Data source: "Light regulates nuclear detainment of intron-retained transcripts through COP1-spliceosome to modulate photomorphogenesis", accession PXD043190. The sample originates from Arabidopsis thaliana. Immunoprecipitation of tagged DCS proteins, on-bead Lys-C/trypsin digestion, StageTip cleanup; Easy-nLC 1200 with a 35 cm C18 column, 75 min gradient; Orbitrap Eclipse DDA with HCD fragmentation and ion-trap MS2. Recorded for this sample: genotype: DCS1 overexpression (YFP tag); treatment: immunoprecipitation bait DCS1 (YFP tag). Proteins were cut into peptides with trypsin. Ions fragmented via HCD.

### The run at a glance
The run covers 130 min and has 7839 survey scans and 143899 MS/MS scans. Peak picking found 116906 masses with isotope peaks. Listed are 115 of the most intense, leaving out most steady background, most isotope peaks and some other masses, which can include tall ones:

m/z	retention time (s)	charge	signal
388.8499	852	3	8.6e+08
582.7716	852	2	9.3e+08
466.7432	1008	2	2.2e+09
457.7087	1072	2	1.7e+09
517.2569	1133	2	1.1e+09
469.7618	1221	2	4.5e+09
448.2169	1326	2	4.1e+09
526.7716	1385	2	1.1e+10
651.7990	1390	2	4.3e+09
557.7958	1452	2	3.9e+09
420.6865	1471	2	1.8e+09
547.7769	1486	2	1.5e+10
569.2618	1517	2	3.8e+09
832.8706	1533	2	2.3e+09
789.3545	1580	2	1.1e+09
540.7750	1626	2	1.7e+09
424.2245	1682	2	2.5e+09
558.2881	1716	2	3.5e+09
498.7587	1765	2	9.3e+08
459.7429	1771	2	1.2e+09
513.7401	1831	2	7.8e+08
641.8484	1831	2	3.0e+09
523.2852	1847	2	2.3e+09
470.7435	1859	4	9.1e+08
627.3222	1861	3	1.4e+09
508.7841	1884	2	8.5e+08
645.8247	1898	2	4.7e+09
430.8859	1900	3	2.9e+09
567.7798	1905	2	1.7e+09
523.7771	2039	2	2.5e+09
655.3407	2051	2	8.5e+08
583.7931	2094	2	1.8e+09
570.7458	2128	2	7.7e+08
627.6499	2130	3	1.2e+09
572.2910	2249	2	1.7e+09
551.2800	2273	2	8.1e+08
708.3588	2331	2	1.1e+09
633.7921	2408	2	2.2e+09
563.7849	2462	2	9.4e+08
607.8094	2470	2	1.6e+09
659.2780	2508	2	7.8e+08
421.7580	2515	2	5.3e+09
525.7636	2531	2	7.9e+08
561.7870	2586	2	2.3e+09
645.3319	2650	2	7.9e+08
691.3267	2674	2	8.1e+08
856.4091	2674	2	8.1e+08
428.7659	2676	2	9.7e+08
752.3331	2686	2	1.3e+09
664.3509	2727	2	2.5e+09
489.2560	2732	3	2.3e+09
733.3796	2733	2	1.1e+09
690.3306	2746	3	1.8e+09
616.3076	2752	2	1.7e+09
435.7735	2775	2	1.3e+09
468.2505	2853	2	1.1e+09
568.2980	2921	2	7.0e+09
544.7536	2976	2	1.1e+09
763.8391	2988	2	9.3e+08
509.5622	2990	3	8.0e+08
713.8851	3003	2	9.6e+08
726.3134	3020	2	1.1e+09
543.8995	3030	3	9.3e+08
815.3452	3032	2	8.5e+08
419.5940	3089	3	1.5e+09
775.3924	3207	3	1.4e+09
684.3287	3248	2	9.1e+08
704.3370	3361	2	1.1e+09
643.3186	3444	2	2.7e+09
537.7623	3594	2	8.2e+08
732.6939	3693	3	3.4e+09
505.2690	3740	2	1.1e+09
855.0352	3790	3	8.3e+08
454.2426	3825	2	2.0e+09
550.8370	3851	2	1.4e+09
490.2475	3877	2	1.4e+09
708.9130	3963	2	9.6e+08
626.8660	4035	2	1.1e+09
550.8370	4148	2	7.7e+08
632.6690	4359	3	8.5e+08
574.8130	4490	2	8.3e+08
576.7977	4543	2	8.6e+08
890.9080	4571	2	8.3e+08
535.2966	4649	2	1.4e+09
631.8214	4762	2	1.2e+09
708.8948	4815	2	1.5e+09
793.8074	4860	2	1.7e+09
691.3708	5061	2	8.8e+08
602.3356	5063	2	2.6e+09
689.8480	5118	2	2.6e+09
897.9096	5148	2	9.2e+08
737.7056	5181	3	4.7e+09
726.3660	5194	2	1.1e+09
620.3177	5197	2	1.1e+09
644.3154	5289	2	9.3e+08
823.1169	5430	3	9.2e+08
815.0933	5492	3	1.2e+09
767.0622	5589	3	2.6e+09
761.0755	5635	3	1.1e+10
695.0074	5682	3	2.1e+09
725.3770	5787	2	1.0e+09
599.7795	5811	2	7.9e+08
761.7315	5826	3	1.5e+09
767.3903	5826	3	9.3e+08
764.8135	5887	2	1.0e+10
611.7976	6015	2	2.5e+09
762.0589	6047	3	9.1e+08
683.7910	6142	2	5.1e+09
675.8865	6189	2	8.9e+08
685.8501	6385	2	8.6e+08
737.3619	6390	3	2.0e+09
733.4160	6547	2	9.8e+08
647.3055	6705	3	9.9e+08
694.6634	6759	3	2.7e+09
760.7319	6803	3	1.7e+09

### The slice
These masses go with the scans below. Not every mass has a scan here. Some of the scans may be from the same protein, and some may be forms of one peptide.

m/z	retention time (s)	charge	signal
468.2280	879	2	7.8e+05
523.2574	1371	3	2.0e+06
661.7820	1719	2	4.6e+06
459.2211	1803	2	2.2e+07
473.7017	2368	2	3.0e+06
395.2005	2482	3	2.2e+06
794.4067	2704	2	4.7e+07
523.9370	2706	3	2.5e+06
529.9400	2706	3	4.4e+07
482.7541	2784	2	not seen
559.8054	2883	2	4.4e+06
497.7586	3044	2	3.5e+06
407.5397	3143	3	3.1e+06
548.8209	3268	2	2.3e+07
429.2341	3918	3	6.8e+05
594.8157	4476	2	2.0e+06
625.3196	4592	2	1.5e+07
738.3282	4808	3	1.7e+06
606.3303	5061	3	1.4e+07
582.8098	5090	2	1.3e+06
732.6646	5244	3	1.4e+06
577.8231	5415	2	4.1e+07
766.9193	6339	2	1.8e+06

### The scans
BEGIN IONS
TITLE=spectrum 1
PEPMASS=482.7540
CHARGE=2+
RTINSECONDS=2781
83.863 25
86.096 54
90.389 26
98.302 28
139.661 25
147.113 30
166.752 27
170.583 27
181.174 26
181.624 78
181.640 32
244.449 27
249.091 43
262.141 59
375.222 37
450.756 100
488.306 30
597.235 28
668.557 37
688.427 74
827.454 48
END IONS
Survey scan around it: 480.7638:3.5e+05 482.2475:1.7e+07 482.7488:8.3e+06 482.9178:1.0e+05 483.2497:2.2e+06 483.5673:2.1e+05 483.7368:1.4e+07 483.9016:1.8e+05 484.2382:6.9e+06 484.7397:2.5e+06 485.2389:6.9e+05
Peaks accounted for:
147.113	y1 +K
262.141	y2 +D
375.222	y3 +L
488.306	y4 +L
688.427	y6 +SL
249.091	a2
450.756	precursor-64^2
86.096	immonium L/I
Proposed peptide: M(ox)ESLLLDK
Assignment confidence: near certain
Protein: Protein CASP (CASP, Q9LS42)

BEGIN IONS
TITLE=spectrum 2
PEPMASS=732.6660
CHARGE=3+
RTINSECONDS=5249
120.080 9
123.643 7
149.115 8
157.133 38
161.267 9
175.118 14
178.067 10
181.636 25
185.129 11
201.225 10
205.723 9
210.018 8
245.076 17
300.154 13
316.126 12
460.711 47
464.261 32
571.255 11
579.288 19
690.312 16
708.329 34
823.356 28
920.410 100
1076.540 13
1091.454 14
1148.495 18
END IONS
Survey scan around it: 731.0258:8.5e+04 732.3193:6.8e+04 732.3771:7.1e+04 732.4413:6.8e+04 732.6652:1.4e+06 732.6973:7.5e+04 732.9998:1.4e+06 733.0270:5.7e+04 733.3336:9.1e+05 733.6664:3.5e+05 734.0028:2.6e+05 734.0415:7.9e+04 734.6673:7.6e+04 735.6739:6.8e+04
Peaks accounted for:
175.118	y1 +R
464.261	y4 +AAF
579.288	y5 +D
708.329	y6 +E
823.356	y7 +D
920.410	y8 +P
460.711	y8^2
1148.495	y11 +GGN
185.129	b2 +AI
300.154	b3 +D
690.312	b7
157.133	a2
245.076	internal-DE
316.126	internal-SGGN
120.080	immonium F
Proposed peptide: AIDEGFGLASSGGNPDEDAAFR
Assignment confidence: near certain
Protein: Eukaryotic translation initiation factor 3 subunit D (TIF3D1, P56820)

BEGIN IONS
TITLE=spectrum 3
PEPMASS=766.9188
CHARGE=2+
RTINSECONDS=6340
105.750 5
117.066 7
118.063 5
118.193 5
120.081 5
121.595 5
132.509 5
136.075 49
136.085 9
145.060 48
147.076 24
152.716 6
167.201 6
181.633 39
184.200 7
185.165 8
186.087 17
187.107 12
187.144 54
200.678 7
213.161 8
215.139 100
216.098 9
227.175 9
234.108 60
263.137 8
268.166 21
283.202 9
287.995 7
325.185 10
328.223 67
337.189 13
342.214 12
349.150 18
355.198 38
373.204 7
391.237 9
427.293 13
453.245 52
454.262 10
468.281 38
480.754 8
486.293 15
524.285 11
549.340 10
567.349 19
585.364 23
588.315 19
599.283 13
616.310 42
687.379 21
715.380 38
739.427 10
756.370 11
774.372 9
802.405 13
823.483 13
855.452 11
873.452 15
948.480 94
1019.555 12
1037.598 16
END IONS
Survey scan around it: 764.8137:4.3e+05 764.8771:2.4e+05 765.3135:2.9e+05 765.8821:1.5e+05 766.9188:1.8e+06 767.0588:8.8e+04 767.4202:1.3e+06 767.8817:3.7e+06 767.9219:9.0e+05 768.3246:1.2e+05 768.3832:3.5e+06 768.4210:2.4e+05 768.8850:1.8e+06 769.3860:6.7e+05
Peaks accounted for:
147.076	y2 +GA
234.108	y3 +S
948.480	y10
215.139	b2 +TL
328.223	b3 +L
427.293	b4 +V
585.364	b6 +SA
739.427	b8 +PG
1037.598	b11 +LGQ
216.098	y3-18
567.349	b6-18
187.144	a2
117.066	internal-SG-28
145.060	internal-SG
185.165	internal-LV-28
186.087	internal-GQ
187.107	internal-VS
213.161	internal-LV
227.175	internal-LL
263.137	internal-YV
268.166	internal-PGL
325.185	internal-PGLG
349.150	internal-GQY
355.198	internal-VSAP
453.245	internal-PGLGQ
616.310	internal-PGLGQY
136.075	immonium Y
Proposed peptide: TLLVSAPGLGQYVSGA
Assignment confidence: near certain
Protein: Fructose-bisphosphate aldolase 2, chloroplastic (FBA2, Q944G9)

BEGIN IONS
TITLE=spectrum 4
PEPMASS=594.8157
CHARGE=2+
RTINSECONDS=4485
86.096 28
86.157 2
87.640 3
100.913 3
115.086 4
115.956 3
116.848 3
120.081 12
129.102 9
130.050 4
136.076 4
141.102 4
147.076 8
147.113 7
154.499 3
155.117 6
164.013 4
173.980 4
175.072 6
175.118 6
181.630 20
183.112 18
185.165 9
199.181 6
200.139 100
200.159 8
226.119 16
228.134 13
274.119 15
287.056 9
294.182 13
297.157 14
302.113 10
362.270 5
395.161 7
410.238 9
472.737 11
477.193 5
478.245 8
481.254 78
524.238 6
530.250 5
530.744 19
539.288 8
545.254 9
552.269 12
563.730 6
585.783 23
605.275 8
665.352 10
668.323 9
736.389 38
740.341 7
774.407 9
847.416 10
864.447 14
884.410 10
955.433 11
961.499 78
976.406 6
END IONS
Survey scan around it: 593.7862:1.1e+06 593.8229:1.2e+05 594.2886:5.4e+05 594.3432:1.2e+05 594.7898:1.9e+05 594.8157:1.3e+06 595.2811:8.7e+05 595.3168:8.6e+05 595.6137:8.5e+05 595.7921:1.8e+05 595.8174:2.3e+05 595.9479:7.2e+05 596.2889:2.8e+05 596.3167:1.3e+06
Peaks accounted for:
147.113	y1 +K
294.182	y2 +F
552.269	y4 +EE
665.352	y5 +I
736.389	y6 +A
864.447	y7 +Q
961.499	y8 +P
481.254	y8^2
228.134	b2 +NI
129.102	y1-18
847.416	y7-17
472.737	y8-17^2
200.139	a2
226.119	internal-PQ
297.157	internal-PQA
410.238	internal-IPQA
668.323	internal-PQAIEE
86.096	immonium L/I
120.081	immonium F
Proposed peptide: NIPQAIEEFK
Assignment confidence: near certain
Protein: Large ribosomal subunit protein uL1c (RPL1, Q9LY66)

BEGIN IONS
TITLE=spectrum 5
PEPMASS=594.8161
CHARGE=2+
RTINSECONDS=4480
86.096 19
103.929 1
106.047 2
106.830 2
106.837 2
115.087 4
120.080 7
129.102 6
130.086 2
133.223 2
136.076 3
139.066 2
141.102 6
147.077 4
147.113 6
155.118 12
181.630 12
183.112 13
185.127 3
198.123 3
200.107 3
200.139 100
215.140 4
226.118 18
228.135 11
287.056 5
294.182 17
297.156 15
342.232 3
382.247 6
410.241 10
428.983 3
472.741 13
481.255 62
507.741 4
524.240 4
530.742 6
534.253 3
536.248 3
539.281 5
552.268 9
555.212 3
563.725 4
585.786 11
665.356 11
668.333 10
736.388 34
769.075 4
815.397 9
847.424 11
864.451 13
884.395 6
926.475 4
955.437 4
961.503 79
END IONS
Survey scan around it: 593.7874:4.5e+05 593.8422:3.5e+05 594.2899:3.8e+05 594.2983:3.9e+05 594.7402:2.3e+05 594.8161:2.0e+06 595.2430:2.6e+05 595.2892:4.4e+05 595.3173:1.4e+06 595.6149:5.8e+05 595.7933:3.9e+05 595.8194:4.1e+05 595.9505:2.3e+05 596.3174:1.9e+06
The same precursor as scan 4 and at about the same time. Shared peaks include that scan's y1, y2, y4, y5, y6, y7, y8 and y8^2.
Peaks accounted for:
147.113	y1 +K
294.182	y2 +F
552.268	y4 +EE
665.356	y5 +I
736.388	y6 +A
864.451	y7 +Q
961.503	y8 +P
481.255	y8^2
228.135	b2 +NI
129.102	y1-18
130.086	y1-17
534.253	y4-18
847.424	y7-17
472.741	y8-17^2
200.139	a2
198.123	internal-PQ-28
226.118	internal-PQ
297.156	internal-PQA
410.241	internal-IPQA
539.281	internal-PQAIE
86.096	immonium L/I
120.080	immonium F
Proposed peptide: NIPQAIEEFK
Assignment confidence: near certain
Protein: Large ribosomal subunit protein uL1c (RPL1, Q9LY66)

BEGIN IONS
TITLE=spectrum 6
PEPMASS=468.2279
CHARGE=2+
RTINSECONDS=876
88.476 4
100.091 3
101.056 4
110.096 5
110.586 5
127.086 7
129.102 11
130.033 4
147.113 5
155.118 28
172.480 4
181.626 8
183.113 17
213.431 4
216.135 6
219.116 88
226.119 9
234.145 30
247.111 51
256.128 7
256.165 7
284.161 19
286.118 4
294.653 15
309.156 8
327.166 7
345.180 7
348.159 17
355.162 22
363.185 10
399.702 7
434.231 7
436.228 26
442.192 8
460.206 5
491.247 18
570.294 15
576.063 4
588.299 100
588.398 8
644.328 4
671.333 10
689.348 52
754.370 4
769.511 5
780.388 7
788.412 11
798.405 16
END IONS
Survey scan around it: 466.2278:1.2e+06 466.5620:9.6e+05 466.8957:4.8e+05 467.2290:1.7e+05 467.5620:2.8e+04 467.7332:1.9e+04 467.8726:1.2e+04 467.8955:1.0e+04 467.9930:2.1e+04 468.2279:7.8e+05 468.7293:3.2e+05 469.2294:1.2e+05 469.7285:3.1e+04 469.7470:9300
Peaks accounted for:
147.113	y1 +K
234.145	y2 +S
363.185	y3 +E
491.247	y5 +GA
588.299	y6 +P
294.653	y6^2
689.348	y7 +T
345.180	y7^2
788.412	y8 +V
247.111	b2 +M(ox)V
348.159	b3 +T
129.102	y1-18
216.135	y2-18
570.294	y6-18
671.333	y7-18
183.113	b2-64
284.161	b3-64
219.116	a2
436.228	precursor-64^2
226.119	internal-PGA
256.128	internal-TPG
327.166	internal-TPGA
355.162	internal-PGAE
442.192	internal-PGAES
Proposed peptide: M(ox)VTPGAESK
Assignment confidence: near certain
Protein: Fructose-bisphosphate aldolase 2, chloroplastic (FBA2, Q944G9)

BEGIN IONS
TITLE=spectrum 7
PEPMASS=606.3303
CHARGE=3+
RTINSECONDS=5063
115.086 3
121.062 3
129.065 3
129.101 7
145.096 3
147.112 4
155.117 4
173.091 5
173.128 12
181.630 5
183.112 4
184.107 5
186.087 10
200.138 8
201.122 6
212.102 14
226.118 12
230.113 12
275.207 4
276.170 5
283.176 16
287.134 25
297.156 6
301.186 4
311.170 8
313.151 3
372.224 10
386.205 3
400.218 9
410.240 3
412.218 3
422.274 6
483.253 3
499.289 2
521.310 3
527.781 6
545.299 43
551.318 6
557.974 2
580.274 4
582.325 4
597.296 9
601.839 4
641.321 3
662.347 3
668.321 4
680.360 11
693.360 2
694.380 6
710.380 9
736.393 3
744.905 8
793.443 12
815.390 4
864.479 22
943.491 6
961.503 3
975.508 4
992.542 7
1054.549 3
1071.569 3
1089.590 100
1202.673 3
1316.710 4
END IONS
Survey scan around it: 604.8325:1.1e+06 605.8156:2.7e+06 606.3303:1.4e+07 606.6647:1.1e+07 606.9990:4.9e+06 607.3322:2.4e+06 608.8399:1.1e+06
Peaks accounted for:
147.112	y1 +K
275.207	y2 +K
422.274	y3 +F
551.318	y4 +E
680.360	y5 +E
793.443	y6 +I
864.479	y7 +A
992.542	y8 +Q
1089.590	y9 +P
545.299	y9^2
1202.673	y10 +I
601.839	y10^2
1316.710	y11 +N
694.380	y12^2 +A
744.905	y13^2 +T
129.065	b2 +AG
230.113	b3 +T
129.101	y1-18
662.347	y5-18
975.508	y8-17
1071.569	y9-18
736.393	y13-17^2
212.102	b3-18
311.170	b4-18
412.218	b5-18
483.253	b6-18
597.296	b7-18
710.380	b8-18
145.096	internal-TA-28
173.091	internal-TA
173.128	internal-TV-28
183.112	internal-TV-18
186.087	internal-AN
201.122	internal-TV
226.118	internal-PQ
276.170	internal-FK
287.134	internal-TAN
297.156	internal-PQA
386.205	internal-VTAN
400.218	internal-TANI
410.240	internal-IPQA
668.321	internal-PQAIEE
Proposed peptide: AGTVTANIPQAIEEFKK
Assignment confidence: near certain
Protein: Large ribosomal subunit protein uL1c (RPL1, Q9LY66)

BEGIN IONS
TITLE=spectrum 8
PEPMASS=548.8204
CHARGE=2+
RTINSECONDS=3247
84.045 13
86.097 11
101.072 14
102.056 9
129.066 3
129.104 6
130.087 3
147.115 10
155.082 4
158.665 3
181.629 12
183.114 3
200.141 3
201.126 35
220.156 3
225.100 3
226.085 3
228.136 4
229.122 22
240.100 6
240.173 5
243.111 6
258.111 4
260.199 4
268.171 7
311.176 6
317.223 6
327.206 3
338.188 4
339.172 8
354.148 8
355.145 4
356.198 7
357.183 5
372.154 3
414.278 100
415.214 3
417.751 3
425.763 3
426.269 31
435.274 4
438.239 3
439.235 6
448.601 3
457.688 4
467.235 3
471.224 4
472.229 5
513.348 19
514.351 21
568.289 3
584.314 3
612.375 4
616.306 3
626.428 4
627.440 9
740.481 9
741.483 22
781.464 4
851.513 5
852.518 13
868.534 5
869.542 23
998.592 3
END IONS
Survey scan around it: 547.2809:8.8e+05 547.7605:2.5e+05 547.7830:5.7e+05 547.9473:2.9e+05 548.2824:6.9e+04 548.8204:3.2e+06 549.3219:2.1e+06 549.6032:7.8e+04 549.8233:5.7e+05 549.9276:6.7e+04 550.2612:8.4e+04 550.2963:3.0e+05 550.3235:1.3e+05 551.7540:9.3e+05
Peaks accounted for:
147.115	y1 +K
260.199	y2 +I
317.223	y3 +G
414.278	y4 +P
513.348	y5 +V
626.428	y6 +I
740.481	y7 +N
868.534	y8 +Q
229.122	b2 +VE
357.183	b3 +Q
471.224	b4 +N
584.314	b5 +I
129.104	y1-18
130.087	y1-17
851.513	y8-17
339.172	b3-18
201.126	a2
155.082	internal-PG
200.141	internal-NI-28
228.136	internal-NI
240.100	internal-EQ-18
243.111	internal-QN
258.111	internal-EQ
268.171	internal-PGI
327.206	internal-NIV
354.148	internal-EQN-18
356.198	internal-QNI
372.154	internal-EQN
84.045	immonium E-18
86.097	immonium L/I
101.072	immonium Q
102.056	immonium E
Proposed peptide: VEQNIVPGIK
Assignment confidence: near certain
Protein: Fructose-bisphosphate aldolase 2, chloroplastic (FBA2, Q944G9) (or a close relative)

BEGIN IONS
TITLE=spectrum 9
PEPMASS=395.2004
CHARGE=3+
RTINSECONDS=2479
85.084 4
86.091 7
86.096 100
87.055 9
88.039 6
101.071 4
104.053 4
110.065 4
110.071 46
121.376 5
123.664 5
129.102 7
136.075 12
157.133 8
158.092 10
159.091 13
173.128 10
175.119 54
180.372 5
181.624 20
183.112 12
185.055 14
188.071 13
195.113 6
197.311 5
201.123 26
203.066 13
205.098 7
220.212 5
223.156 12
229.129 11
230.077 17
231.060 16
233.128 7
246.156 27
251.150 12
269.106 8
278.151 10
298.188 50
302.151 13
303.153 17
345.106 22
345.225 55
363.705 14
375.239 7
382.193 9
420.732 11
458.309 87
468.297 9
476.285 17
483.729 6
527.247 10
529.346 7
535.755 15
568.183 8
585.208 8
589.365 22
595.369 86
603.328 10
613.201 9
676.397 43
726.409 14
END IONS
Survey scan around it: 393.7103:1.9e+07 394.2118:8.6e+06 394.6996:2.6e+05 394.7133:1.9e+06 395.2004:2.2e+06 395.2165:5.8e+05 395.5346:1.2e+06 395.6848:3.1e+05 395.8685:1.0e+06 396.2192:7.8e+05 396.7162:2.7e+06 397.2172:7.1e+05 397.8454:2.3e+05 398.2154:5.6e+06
Peaks accounted for:
175.119	y1 +R
246.156	y2 +A
345.225	y3 +V
458.309	y4 +L
595.369	y5 +H
298.188	y5^2
726.409	y6 +M
363.705	y6^2
420.732	y7^2 +N
535.755	y9^2 +DD
158.092	y1-17
229.129	y2-17
527.247	y9-17^2
201.123	a2
203.066	internal-DD-28
223.156	internal-HL-28
230.077	internal-DN
231.060	internal-DD
251.150	internal-HL
269.106	internal-MH
345.106	internal-DDN
382.193	internal-MHL
86.096	immonium L/I
87.055	immonium N
88.039	immonium D
104.053	immonium M
110.071	immonium H
Proposed peptide: LDDNMHLVAR
Assignment confidence: near certain
Protein: Eukaryotic translation initiation factor 3 subunit D (TIF3D1, P56820)

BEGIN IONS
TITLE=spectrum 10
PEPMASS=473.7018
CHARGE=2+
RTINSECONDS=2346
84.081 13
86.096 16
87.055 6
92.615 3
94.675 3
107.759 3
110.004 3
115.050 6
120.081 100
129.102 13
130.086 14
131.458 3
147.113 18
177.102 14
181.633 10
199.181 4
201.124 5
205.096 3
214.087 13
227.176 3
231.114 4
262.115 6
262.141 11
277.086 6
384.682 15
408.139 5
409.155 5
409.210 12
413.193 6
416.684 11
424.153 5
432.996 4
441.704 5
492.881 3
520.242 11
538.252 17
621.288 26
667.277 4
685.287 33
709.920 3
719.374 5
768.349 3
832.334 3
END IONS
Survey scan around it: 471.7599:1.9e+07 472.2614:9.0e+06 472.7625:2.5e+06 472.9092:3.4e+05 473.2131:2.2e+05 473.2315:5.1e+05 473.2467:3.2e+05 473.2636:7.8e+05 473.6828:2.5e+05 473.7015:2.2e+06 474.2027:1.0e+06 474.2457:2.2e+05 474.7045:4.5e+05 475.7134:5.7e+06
Peaks accounted for:
147.113	y1 +K
262.141	y2 +D
409.210	y3 +F
538.252	y4 +E
685.287	y5 +M(ox)
416.684	y6^2 +F
115.050	b2 +GG
262.115	b3 +F
409.155	b4 +M(ox)
129.102	y1-18
130.086	y1-17
520.242	y4-18
621.288	y5-64
667.277	y5-18
384.682	y6-64^2
87.055	a2
441.704	precursor-64^2
177.102	internal-GF-28
205.096	internal-GF
277.086	internal-M(ox)E
424.153	internal-FM(ox)E
84.081	immonium K-17
120.081	immonium F
Proposed peptide: GGFM(ox)EFDK
Assignment confidence: near certain
Protein: Large ribosomal subunit protein uL1c (RPL1, Q9LY66)

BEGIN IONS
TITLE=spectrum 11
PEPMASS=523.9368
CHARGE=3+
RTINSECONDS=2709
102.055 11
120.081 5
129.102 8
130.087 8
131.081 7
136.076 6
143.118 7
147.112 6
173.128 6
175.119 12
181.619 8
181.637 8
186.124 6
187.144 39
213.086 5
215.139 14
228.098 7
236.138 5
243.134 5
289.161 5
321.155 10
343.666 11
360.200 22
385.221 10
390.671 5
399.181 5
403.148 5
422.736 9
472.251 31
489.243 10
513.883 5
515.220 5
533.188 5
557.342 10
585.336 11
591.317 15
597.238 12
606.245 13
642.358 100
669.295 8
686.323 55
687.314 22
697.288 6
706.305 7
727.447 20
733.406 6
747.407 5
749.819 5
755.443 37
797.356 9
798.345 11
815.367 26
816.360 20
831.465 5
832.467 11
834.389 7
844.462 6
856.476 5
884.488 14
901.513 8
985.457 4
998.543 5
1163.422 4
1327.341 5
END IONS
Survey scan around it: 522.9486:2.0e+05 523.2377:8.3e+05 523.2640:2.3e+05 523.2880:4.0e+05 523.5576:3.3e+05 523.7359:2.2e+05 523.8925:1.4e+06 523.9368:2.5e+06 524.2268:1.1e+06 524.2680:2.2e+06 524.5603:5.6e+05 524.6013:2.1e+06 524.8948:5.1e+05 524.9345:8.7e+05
Peaks accounted for:
175.119	y1 +R
289.161	y2 +N
360.200	y3 +A
489.243	y4 +E
686.323	y6 +NT(-h2o)
343.666	y6^2
815.367	y7 +E
385.221	b3 +RLD
472.251	b4 +S
585.336	b5 +I
642.358	b6 +G
755.443	b7 +L
884.488	b8 +E
669.295	y6-17
797.356	y7-18
798.345	y7-17
399.181	y7-18^2
557.342	a5
727.447	a7
213.086	internal-T(-h2o)E
215.139	internal-LE-28
243.134	internal-LE
102.055	immonium E
Proposed peptide: RLDSIGLENT(-h2o)EANR
Assignment confidence: very likely
Protein: Fructose-bisphosphate aldolase 2, chloroplastic (FBA2, Q944G9)

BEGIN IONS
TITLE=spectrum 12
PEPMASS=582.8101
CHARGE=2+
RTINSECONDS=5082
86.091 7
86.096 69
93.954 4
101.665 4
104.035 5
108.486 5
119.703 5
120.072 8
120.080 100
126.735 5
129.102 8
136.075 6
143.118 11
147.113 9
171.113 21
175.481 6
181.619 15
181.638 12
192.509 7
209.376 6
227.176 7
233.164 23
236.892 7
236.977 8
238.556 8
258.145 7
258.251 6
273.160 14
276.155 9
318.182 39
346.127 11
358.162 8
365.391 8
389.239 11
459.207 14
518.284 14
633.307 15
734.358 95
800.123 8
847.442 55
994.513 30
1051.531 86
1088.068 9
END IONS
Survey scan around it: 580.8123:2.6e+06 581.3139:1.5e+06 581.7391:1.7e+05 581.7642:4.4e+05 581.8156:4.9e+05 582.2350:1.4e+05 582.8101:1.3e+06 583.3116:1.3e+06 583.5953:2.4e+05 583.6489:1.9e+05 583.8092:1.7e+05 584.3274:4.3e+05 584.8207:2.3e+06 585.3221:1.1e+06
Peaks accounted for:
147.113	y1 +K
276.155	y2 +E
389.239	y3 +L
518.284	y4 +E
633.307	y5 +D
734.358	y6 +T
847.442	y7 +L
994.513	y8 +F
1051.531	y9 +G
171.113	b2 +IG
318.182	b3 +F
129.102	y1-18
258.145	y2-18
143.118	a2
346.127	internal-TDE
358.162	internal-DEL
459.207	internal-LTDE
86.096	immonium L/I
120.080	immonium F
Proposed peptide: IGFLTDELEK
Assignment confidence: near certain
Protein: Protein CASP (CASP, Q9LS42)

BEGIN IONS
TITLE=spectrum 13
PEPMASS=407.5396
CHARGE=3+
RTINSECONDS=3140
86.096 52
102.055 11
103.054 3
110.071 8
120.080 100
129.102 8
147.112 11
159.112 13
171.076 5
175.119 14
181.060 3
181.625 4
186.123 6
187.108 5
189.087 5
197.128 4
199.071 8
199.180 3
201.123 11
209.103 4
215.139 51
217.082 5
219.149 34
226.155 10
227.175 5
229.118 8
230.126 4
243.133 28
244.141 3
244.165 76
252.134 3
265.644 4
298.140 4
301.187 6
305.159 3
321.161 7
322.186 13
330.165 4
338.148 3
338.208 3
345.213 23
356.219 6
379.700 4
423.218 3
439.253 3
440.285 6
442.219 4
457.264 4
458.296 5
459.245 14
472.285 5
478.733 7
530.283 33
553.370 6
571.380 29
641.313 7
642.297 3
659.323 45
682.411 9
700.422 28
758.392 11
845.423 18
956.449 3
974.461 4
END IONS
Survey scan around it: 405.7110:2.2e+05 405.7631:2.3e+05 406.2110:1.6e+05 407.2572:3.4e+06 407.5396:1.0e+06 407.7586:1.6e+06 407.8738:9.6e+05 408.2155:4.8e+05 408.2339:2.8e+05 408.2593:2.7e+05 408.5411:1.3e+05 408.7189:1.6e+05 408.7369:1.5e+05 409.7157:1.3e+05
Peaks accounted for:
175.119	y1 +R
322.186	y2 +F
459.245	y3 +H
230.126	y3^2
530.283	y4 +A
265.644	y4^2
659.323	y5 +E
330.165	y5^2
758.392	y6 +V
379.700	y6^2
845.423	y7 +S
423.218	y7^2
974.461	y8 +E
305.159	y2-17
442.219	y3-17
641.313	y5-18
642.297	y5-17
321.161	y5-18^2
956.449	y8-18
478.733	y8-18^2
219.149	a2
159.112	internal-SV-28
187.108	internal-SV
189.087	internal-ES-28
199.071	internal-ES-18
201.123	internal-VE-28
209.103	internal-AH
217.082	internal-ES
229.118	internal-VE
338.148	internal-EAH
102.055	immonium E
110.071	immonium H
120.080	immonium F
Proposed peptide: FVESVEAHFR
Assignment confidence: near certain
Protein: Large ribosomal subunit protein uL1c (RPL1, Q9LY66)

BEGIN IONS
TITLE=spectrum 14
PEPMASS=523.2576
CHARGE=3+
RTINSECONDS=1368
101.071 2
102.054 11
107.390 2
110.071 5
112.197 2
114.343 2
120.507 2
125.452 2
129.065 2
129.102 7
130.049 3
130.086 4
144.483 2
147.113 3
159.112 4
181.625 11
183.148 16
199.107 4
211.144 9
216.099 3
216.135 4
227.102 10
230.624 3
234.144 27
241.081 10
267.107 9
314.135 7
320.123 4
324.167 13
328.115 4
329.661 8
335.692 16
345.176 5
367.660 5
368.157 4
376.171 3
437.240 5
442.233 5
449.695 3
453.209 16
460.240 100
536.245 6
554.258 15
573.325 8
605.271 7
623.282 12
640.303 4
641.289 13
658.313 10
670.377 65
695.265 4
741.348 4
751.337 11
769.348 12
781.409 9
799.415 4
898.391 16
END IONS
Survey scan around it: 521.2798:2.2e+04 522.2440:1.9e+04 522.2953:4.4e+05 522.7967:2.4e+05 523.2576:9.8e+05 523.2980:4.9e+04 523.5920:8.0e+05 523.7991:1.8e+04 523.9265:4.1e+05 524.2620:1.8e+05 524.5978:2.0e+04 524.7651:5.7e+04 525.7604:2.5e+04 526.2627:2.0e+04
Peaks accounted for:
147.113	y1 +K
234.144	y2 +S
460.240	y4 +PE
230.624	y4^2
573.325	y5 +L
670.377	y6 +P
335.692	y6^2
799.415	y7 +E
324.167	b3 +SVH
453.209	b4 +E
554.258	b5 +T
641.289	b6 +S
769.348	b7 +Q
898.391	b8 +E
449.695	b8^2
129.102	y1-18
130.086	y1-17
216.135	y2-18
345.176	y3-18
442.233	y4-18
781.409	y7-18
536.245	b5-18
623.282	b6-18
751.337	b7-18
376.171	b7-18^2
159.112	a2
741.348	a7
183.148	internal-PL-28
199.107	internal-EP-28
211.144	internal-PL
216.099	internal-SQ
227.102	internal-EP
267.107	internal-HE
314.135	internal-PES
368.157	internal-HET
437.240	internal-EPLP
101.071	immonium Q
102.054	immonium E
110.071	immonium H
Proposed peptide: SVHETSQEPLPESK
Assignment confidence: near certain
Protein: Eukaryotic translation initiation factor 3 subunit D (TIF3D1, P56820)

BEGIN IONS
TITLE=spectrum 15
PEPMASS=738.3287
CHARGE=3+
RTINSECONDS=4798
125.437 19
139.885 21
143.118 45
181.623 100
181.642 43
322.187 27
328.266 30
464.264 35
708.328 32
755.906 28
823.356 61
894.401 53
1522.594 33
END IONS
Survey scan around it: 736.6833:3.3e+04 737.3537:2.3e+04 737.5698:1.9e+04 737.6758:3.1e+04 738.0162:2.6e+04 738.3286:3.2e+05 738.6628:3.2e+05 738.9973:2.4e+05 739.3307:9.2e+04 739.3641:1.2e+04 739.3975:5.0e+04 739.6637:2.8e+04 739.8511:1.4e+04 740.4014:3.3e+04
Peaks accounted for:
322.187	y2 +FR
464.264	y4 +AA
708.328	y6 +ED
823.356	y7 +D
894.401	y8 +A
143.118	a2
Proposed peptide: AVDEGFGLTNSGGNADEDAAFR
Assignment confidence: toss-up
Protein: a variant or close relative of Eukaryotic translation initiation factor 3 subunit D (TIF3D1, P56820), if the peptide is right

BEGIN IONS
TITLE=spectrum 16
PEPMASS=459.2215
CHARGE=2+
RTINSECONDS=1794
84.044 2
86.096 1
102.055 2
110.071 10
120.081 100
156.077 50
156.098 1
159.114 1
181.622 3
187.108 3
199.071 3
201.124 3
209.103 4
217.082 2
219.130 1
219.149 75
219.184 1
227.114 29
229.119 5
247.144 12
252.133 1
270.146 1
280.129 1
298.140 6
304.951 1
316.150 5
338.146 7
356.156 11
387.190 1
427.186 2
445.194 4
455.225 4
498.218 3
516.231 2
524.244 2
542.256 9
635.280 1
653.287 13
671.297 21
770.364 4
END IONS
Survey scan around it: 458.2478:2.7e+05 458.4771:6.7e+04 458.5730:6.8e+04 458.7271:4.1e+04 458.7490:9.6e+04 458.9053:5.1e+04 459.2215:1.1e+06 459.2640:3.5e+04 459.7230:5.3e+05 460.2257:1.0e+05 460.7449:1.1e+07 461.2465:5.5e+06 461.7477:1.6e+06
Relative to scan 13, the neutral mass is about 303.17 Da lighter. Shifted by that mass: that scan's y3 to 156.077 (y1 here), y4 to 227.114 (y2 here), y5 to 356.156 (y3 here), y6 to 455.225 (y4 here), y7 to 542.256 (y5 here).
Peaks accounted for:
156.077	y1 +H
227.114	y2 +A
356.156	y3 +E
455.225	y4 +V
542.256	y5 +S
671.297	y6 +E
770.364	y7 +V
247.144	b2 +FV
209.103	y2-18
338.146	y3-18
524.244	y5-18
653.287	y6-18
219.149	a2
159.114	internal-SV-28
187.108	internal-SV
199.071	internal-ES-18
201.124	internal-VE-28
217.082	internal-ES
229.119	internal-VE
298.140	internal-VES-18
316.150	internal-VES
387.190	internal-SVEA
445.194	internal-ESVE
84.044	immonium E-18
102.055	immonium E
110.071	immonium H
120.081	immonium F
Proposed peptide: FVESVEAH
Assignment confidence: near certain
Protein: Large ribosomal subunit protein uL1c (RPL1, Q9LY66)

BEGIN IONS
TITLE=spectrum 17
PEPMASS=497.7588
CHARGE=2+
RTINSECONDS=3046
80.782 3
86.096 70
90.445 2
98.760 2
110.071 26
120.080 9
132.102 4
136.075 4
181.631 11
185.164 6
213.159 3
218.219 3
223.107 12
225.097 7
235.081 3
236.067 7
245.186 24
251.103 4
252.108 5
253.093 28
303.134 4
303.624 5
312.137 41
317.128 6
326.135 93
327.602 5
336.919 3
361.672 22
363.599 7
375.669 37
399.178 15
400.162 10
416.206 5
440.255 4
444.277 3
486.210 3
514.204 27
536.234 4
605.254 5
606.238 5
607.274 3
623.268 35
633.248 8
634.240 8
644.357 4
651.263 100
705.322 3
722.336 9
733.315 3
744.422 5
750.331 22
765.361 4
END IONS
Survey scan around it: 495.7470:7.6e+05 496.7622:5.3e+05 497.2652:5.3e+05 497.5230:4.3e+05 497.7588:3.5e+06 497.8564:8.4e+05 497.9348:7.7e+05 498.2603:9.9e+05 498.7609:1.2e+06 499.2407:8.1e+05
Peaks accounted for:
132.102	y1 +L
245.186	y2 +I
253.093	b2 +DH
400.162	b3 +F
514.204	b4 +N
651.263	b5 +H
326.135	b5^2
750.331	b6 +V
375.669	b6^2
235.081	b2-18
633.248	b5-18
634.240	b5-17
317.128	b5-18^2
225.097	a2
486.210	a4
623.268	a5
722.336	a6
185.164	internal-VI-28
213.159	internal-VI
252.108	internal-NH
399.178	internal-HFN
536.234	internal-HFNH
86.096	immonium L/I
110.071	immonium H
120.080	immonium F
Proposed peptide: DHFNHVIL
Assignment confidence: near certain
Protein: Eukaryotic translation initiation factor 3 subunit D (TIF3D1, P56820)

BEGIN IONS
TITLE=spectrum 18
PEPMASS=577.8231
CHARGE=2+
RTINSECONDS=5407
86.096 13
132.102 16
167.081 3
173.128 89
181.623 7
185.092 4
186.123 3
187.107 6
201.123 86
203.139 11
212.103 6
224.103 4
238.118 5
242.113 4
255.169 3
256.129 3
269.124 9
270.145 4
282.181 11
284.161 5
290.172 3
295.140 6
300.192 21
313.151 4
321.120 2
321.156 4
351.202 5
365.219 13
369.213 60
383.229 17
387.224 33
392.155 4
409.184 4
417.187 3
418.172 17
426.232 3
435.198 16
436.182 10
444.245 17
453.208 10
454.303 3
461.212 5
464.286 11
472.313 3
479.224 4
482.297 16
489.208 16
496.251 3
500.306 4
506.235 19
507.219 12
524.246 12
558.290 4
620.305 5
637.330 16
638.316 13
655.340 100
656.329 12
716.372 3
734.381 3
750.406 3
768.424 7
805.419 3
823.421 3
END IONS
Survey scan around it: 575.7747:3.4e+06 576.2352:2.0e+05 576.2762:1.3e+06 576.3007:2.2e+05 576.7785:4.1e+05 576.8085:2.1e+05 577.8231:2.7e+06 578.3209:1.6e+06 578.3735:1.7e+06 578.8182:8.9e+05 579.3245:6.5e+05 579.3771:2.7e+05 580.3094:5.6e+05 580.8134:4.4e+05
Peaks accounted for:
132.102	y1 +L
203.139	y2 +A
290.172	y3 +S
444.245	y5 +GP
558.290	y6 +N
655.340	y7 +P
201.123	b2 +TV
300.192	b3 +V
387.224	b4 +S
500.306	b5 +I
768.424	b8 +PNG
426.232	y5-18
637.330	y7-18
638.316	y7-17
282.181	b3-18
369.213	b4-18
482.297	b5-18
173.128	a2
472.313	a5
167.081	internal-PS-18
185.092	internal-PS
187.107	internal-VS
212.103	internal-PN
224.103	internal-GPS-18
238.118	internal-PSA-18
242.113	internal-GPS
256.129	internal-PSA
269.124	internal-PNG
313.151	internal-GPSA
453.208	internal-PNGPS
524.246	internal-PNGPSA
86.096	immonium L/I
Proposed peptide: TVVSIPNGPSAL
Assignment confidence: near certain
Protein: Fructose-bisphosphate aldolase 2, chloroplastic (FBA2, Q944G9) (or a close relative)

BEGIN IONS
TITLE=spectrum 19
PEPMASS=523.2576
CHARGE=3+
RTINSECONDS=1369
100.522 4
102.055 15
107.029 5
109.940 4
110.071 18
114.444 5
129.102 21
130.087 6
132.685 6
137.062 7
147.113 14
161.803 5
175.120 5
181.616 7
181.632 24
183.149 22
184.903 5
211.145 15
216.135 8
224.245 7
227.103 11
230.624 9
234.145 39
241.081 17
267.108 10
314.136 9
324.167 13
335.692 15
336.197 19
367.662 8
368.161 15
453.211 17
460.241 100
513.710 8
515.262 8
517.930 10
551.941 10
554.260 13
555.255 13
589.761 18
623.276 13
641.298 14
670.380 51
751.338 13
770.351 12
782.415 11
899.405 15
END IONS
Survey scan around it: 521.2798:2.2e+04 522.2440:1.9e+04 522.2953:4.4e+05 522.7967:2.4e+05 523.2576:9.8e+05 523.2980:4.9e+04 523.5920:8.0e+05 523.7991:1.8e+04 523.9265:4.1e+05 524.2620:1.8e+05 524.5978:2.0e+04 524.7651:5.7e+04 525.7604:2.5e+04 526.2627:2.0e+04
The same precursor as scan 14 and at about the same time. The peaks in common include that scan's b4, b5, y1, y2, y4, y4^2, y6 and y6^2.
Peaks accounted for:
147.113	y1 +K
234.145	y2 +S
460.241	y4 +PE
230.624	y4^2
670.380	y6 +PL
335.692	y6^2
324.167	b3 +SVH
453.211	b4 +E
554.260	b5 +T
129.102	y1-18
130.087	y1-17
216.135	y2-18
623.276	b6-18
751.338	b7-18
183.149	internal-PL-28
211.145	internal-PL
227.103	internal-EP
267.108	internal-HE
314.136	internal-PES
102.055	immonium E
110.071	immonium H
Proposed peptide: SVHETSQEPLPESK
Assignment confidence: near certain
Protein: Eukaryotic translation initiation factor 3 subunit D (TIF3D1, P56820)

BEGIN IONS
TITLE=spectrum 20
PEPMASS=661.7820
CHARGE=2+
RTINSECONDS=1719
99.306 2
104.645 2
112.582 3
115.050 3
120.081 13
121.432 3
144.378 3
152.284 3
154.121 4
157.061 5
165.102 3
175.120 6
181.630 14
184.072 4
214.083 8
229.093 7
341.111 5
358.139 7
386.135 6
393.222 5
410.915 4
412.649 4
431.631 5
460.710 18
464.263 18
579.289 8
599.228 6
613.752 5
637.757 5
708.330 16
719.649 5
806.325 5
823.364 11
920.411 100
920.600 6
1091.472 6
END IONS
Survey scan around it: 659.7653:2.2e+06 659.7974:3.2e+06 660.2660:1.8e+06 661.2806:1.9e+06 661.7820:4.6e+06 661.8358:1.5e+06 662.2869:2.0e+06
Compared with scan 2, the neutral mass is about 873.43 Da lighter. Recurring here: that scan's y1, y4, y5, y6, y7, y8 and y8^2.
Peaks accounted for:
175.120	y1 +R
393.222	y3 +AF
464.263	y4 +A
579.289	y5 +D
708.330	y6 +E
823.364	y7 +D
920.411	y8 +P
460.710	y8^2
1091.472	y10 +GN
806.325	y7-17
157.061	b2-18
214.083	b3-18
386.135	b5-17
115.050	internal-GG
229.093	internal-GGN
599.228	internal-PDEDAA
120.081	immonium F
Proposed peptide: SSGGNPDEDAAFR
Assignment confidence: near certain
Protein: Eukaryotic translation initiation factor 3 subunit D (TIF3D1, P56820)

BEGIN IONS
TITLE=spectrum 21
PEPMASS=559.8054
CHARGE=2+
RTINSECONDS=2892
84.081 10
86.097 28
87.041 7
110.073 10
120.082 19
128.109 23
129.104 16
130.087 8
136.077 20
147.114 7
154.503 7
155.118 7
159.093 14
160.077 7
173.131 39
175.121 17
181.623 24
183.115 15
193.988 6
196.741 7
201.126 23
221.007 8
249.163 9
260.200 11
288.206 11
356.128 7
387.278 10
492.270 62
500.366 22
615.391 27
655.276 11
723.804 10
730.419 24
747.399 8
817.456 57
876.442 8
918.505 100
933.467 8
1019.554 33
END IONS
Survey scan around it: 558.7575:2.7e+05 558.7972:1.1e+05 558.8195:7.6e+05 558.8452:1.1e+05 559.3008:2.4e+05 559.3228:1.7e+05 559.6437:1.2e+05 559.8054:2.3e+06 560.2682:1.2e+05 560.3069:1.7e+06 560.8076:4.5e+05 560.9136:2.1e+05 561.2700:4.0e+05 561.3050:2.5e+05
Peaks accounted for:
175.121	y1 +R
288.206	y2 +I
387.278	y3 +V
500.366	y4 +L
615.391	y5 +D
730.419	y6 +D
817.456	y7 +S
918.505	y8 +T
1019.554	y9 +T
201.126	b2 +VT
183.115	b2-18
173.131	a2
86.097	immonium L/I
Proposed peptide: VTTSDDLVIR
Assignment confidence: near certain
Protein: a variant or close relative of Eukaryotic translation initiation factor 3 subunit D (TIF3D1, P56820)

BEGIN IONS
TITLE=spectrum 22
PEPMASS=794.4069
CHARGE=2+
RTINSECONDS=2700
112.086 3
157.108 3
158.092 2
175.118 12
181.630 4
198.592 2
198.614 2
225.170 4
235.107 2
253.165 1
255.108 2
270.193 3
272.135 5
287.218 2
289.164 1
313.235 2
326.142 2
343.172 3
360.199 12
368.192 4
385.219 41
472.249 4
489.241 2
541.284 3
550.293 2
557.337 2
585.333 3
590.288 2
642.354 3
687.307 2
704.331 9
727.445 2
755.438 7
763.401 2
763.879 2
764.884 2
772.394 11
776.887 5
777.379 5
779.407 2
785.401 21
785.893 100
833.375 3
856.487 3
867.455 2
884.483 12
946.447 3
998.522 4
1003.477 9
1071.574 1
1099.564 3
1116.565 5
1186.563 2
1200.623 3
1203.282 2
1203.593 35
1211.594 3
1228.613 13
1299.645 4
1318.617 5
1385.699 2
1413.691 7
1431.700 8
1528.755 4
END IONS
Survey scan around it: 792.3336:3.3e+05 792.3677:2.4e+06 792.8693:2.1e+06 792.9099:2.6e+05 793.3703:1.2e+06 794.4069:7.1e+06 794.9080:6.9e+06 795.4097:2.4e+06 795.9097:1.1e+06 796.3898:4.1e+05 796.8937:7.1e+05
Against scan 11, this peptide measures about 18.01 Da heavier. Recurring here: scan 11's b5, b6, b7, b8, y1, y2, y3 and y4. Shifted by that mass: that scan's y6 to 704.331, y7 to 833.375.
Peaks accounted for:
175.118	y1 +R
289.164	y2 +N
360.199	y3 +A
489.241	y4 +E
590.288	y5 +T
704.331	y6 +N
833.375	y7 +E
946.447	y8 +L
1003.477	y9 +G
1116.565	y10 +I
1203.593	y11 +S
1318.617	y12 +D
1431.700	y13 +L
270.193	b2 +RL
385.219	b3 +D
472.249	b4 +S
585.333	b5 +I
642.354	b6 +G
755.438	b7 +L
884.483	b8 +E
998.522	b9 +N
1099.564	b10 +T
550.293	b10^2
1228.613	b11 +E
1299.645	b12 +A
1413.691	b13 +N
157.108	y1-18
158.092	y1-17
272.135	y2-17
343.172	y3-17
687.307	y6-17
1186.563	y11-17
253.165	b2-17
368.192	b3-17
867.455	b8-17
541.284	b10-18^2
1211.594	b11-17
557.337	a5
727.445	a7
856.487	a8
1071.574	a10
1200.623	a11
1385.699	a13
785.401	precursor-18^2
785.893	precursor-17^2
112.086	immonium R-17
Proposed peptide: RLDSIGLENTEANR
Assignment confidence: near certain
Protein: Fructose-bisphosphate aldolase 2, chloroplastic (FBA2, Q944G9)

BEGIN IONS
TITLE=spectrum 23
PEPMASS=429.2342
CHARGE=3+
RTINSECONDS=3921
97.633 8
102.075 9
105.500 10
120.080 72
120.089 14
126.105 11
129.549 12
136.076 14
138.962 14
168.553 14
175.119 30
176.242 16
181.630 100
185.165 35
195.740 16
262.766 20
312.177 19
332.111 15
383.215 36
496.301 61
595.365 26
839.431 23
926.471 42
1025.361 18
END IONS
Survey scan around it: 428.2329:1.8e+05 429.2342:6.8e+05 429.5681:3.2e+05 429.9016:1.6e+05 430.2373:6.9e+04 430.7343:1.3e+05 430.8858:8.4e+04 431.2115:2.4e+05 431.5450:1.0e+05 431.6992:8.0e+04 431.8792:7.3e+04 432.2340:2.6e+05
Peaks accounted for:
175.119	y1 +R
312.177	y2 +H
383.215	y3 +A
496.301	y4 +I
595.365	y5 +V
839.431	y7 +DE
926.471	y8 +S
185.165	a2
332.111	internal-SDE
120.080	immonium F
Proposed peptide: VLFSDEVIAHR
Assignment confidence: near certain
Protein: Hypoxanthine phosphoribosyltransferase (HGPT, F4IA25)

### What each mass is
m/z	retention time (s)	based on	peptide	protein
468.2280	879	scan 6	M(ox)VTPGAESK	FBA2
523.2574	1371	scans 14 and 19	SVHETSQEPLPESK	TIF3D1
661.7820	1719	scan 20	SSGGNPDEDAAFR	TIF3D1
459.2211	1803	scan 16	FVESVEAH	RPL1
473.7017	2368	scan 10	GGFM(ox)EFDK	RPL1
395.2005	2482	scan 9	LDDNMHLVAR	TIF3D1
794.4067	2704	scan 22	RLDSIGLENTEANR	FBA2
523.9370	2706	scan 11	RLDSIGLENT(-h2o)EANR	FBA2
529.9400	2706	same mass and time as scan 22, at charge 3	RLDSIGLENTEANR	FBA2
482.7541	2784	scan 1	M(ox)ESLLLDK	CASP
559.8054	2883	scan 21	VTTSDDLVIR	a variant or close relative of TIF3D1
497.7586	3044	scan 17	DHFNHVIL	TIF3D1
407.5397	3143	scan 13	FVESVEAHFR	RPL1
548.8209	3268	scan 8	VEQNIVPGIK	FBA2 (or a close relative)
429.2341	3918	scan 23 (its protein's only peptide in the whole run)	VLFSDEVIAHR	HGPT (rests on one peptide)
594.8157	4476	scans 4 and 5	NIPQAIEEFK	RPL1
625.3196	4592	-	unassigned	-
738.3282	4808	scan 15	AVDEGFGLTNSGGNADEDAAFR (uncertain)	a variant or close relative of TIF3D1, if the peptide is right
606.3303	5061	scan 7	AGTVTANIPQAIEEFKK	RPL1
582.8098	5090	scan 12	IGFLTDELEK	CASP
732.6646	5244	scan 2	AIDEGFGLASSGGNPDEDAAFR	TIF3D1
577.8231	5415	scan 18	TVVSIPNGPSAL	FBA2 (or a close relative)
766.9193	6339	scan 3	TLLVSAPGLGQYVSGA	FBA2

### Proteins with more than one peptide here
- Scans 1 and 12: 2 peptides of Protein CASP (CASP, Q9LS42). These scans cover residues 408-415 and 539-548 of its 689 residues.
- Scans 2, 9, 14, 17, 19, 20 and 21: 6 peptides of Eukaryotic translation initiation factor 3 subunit D (TIF3D1, P56820) or of its close relatives. Scan 15 may belong here too.
- Scans 3, 6, 8, 11, 18 and 22: 5 peptides of Fructose-bisphosphate aldolase 2, chloroplastic (FBA2, Q944G9). These scans cover residues 82-95, 100-115, 137-146, 188-199 and 270-278 of its 398 residues. 2 of the peptides could also come from a close relative.
- Scans 4, 5, 7, 10, 13 and 16: 5 peptides of Large ribosomal subunit protein uL1c (RPL1, Q9LY66). These scans cover residues 146-155, 214-221 and 250-266 of its 346 residues.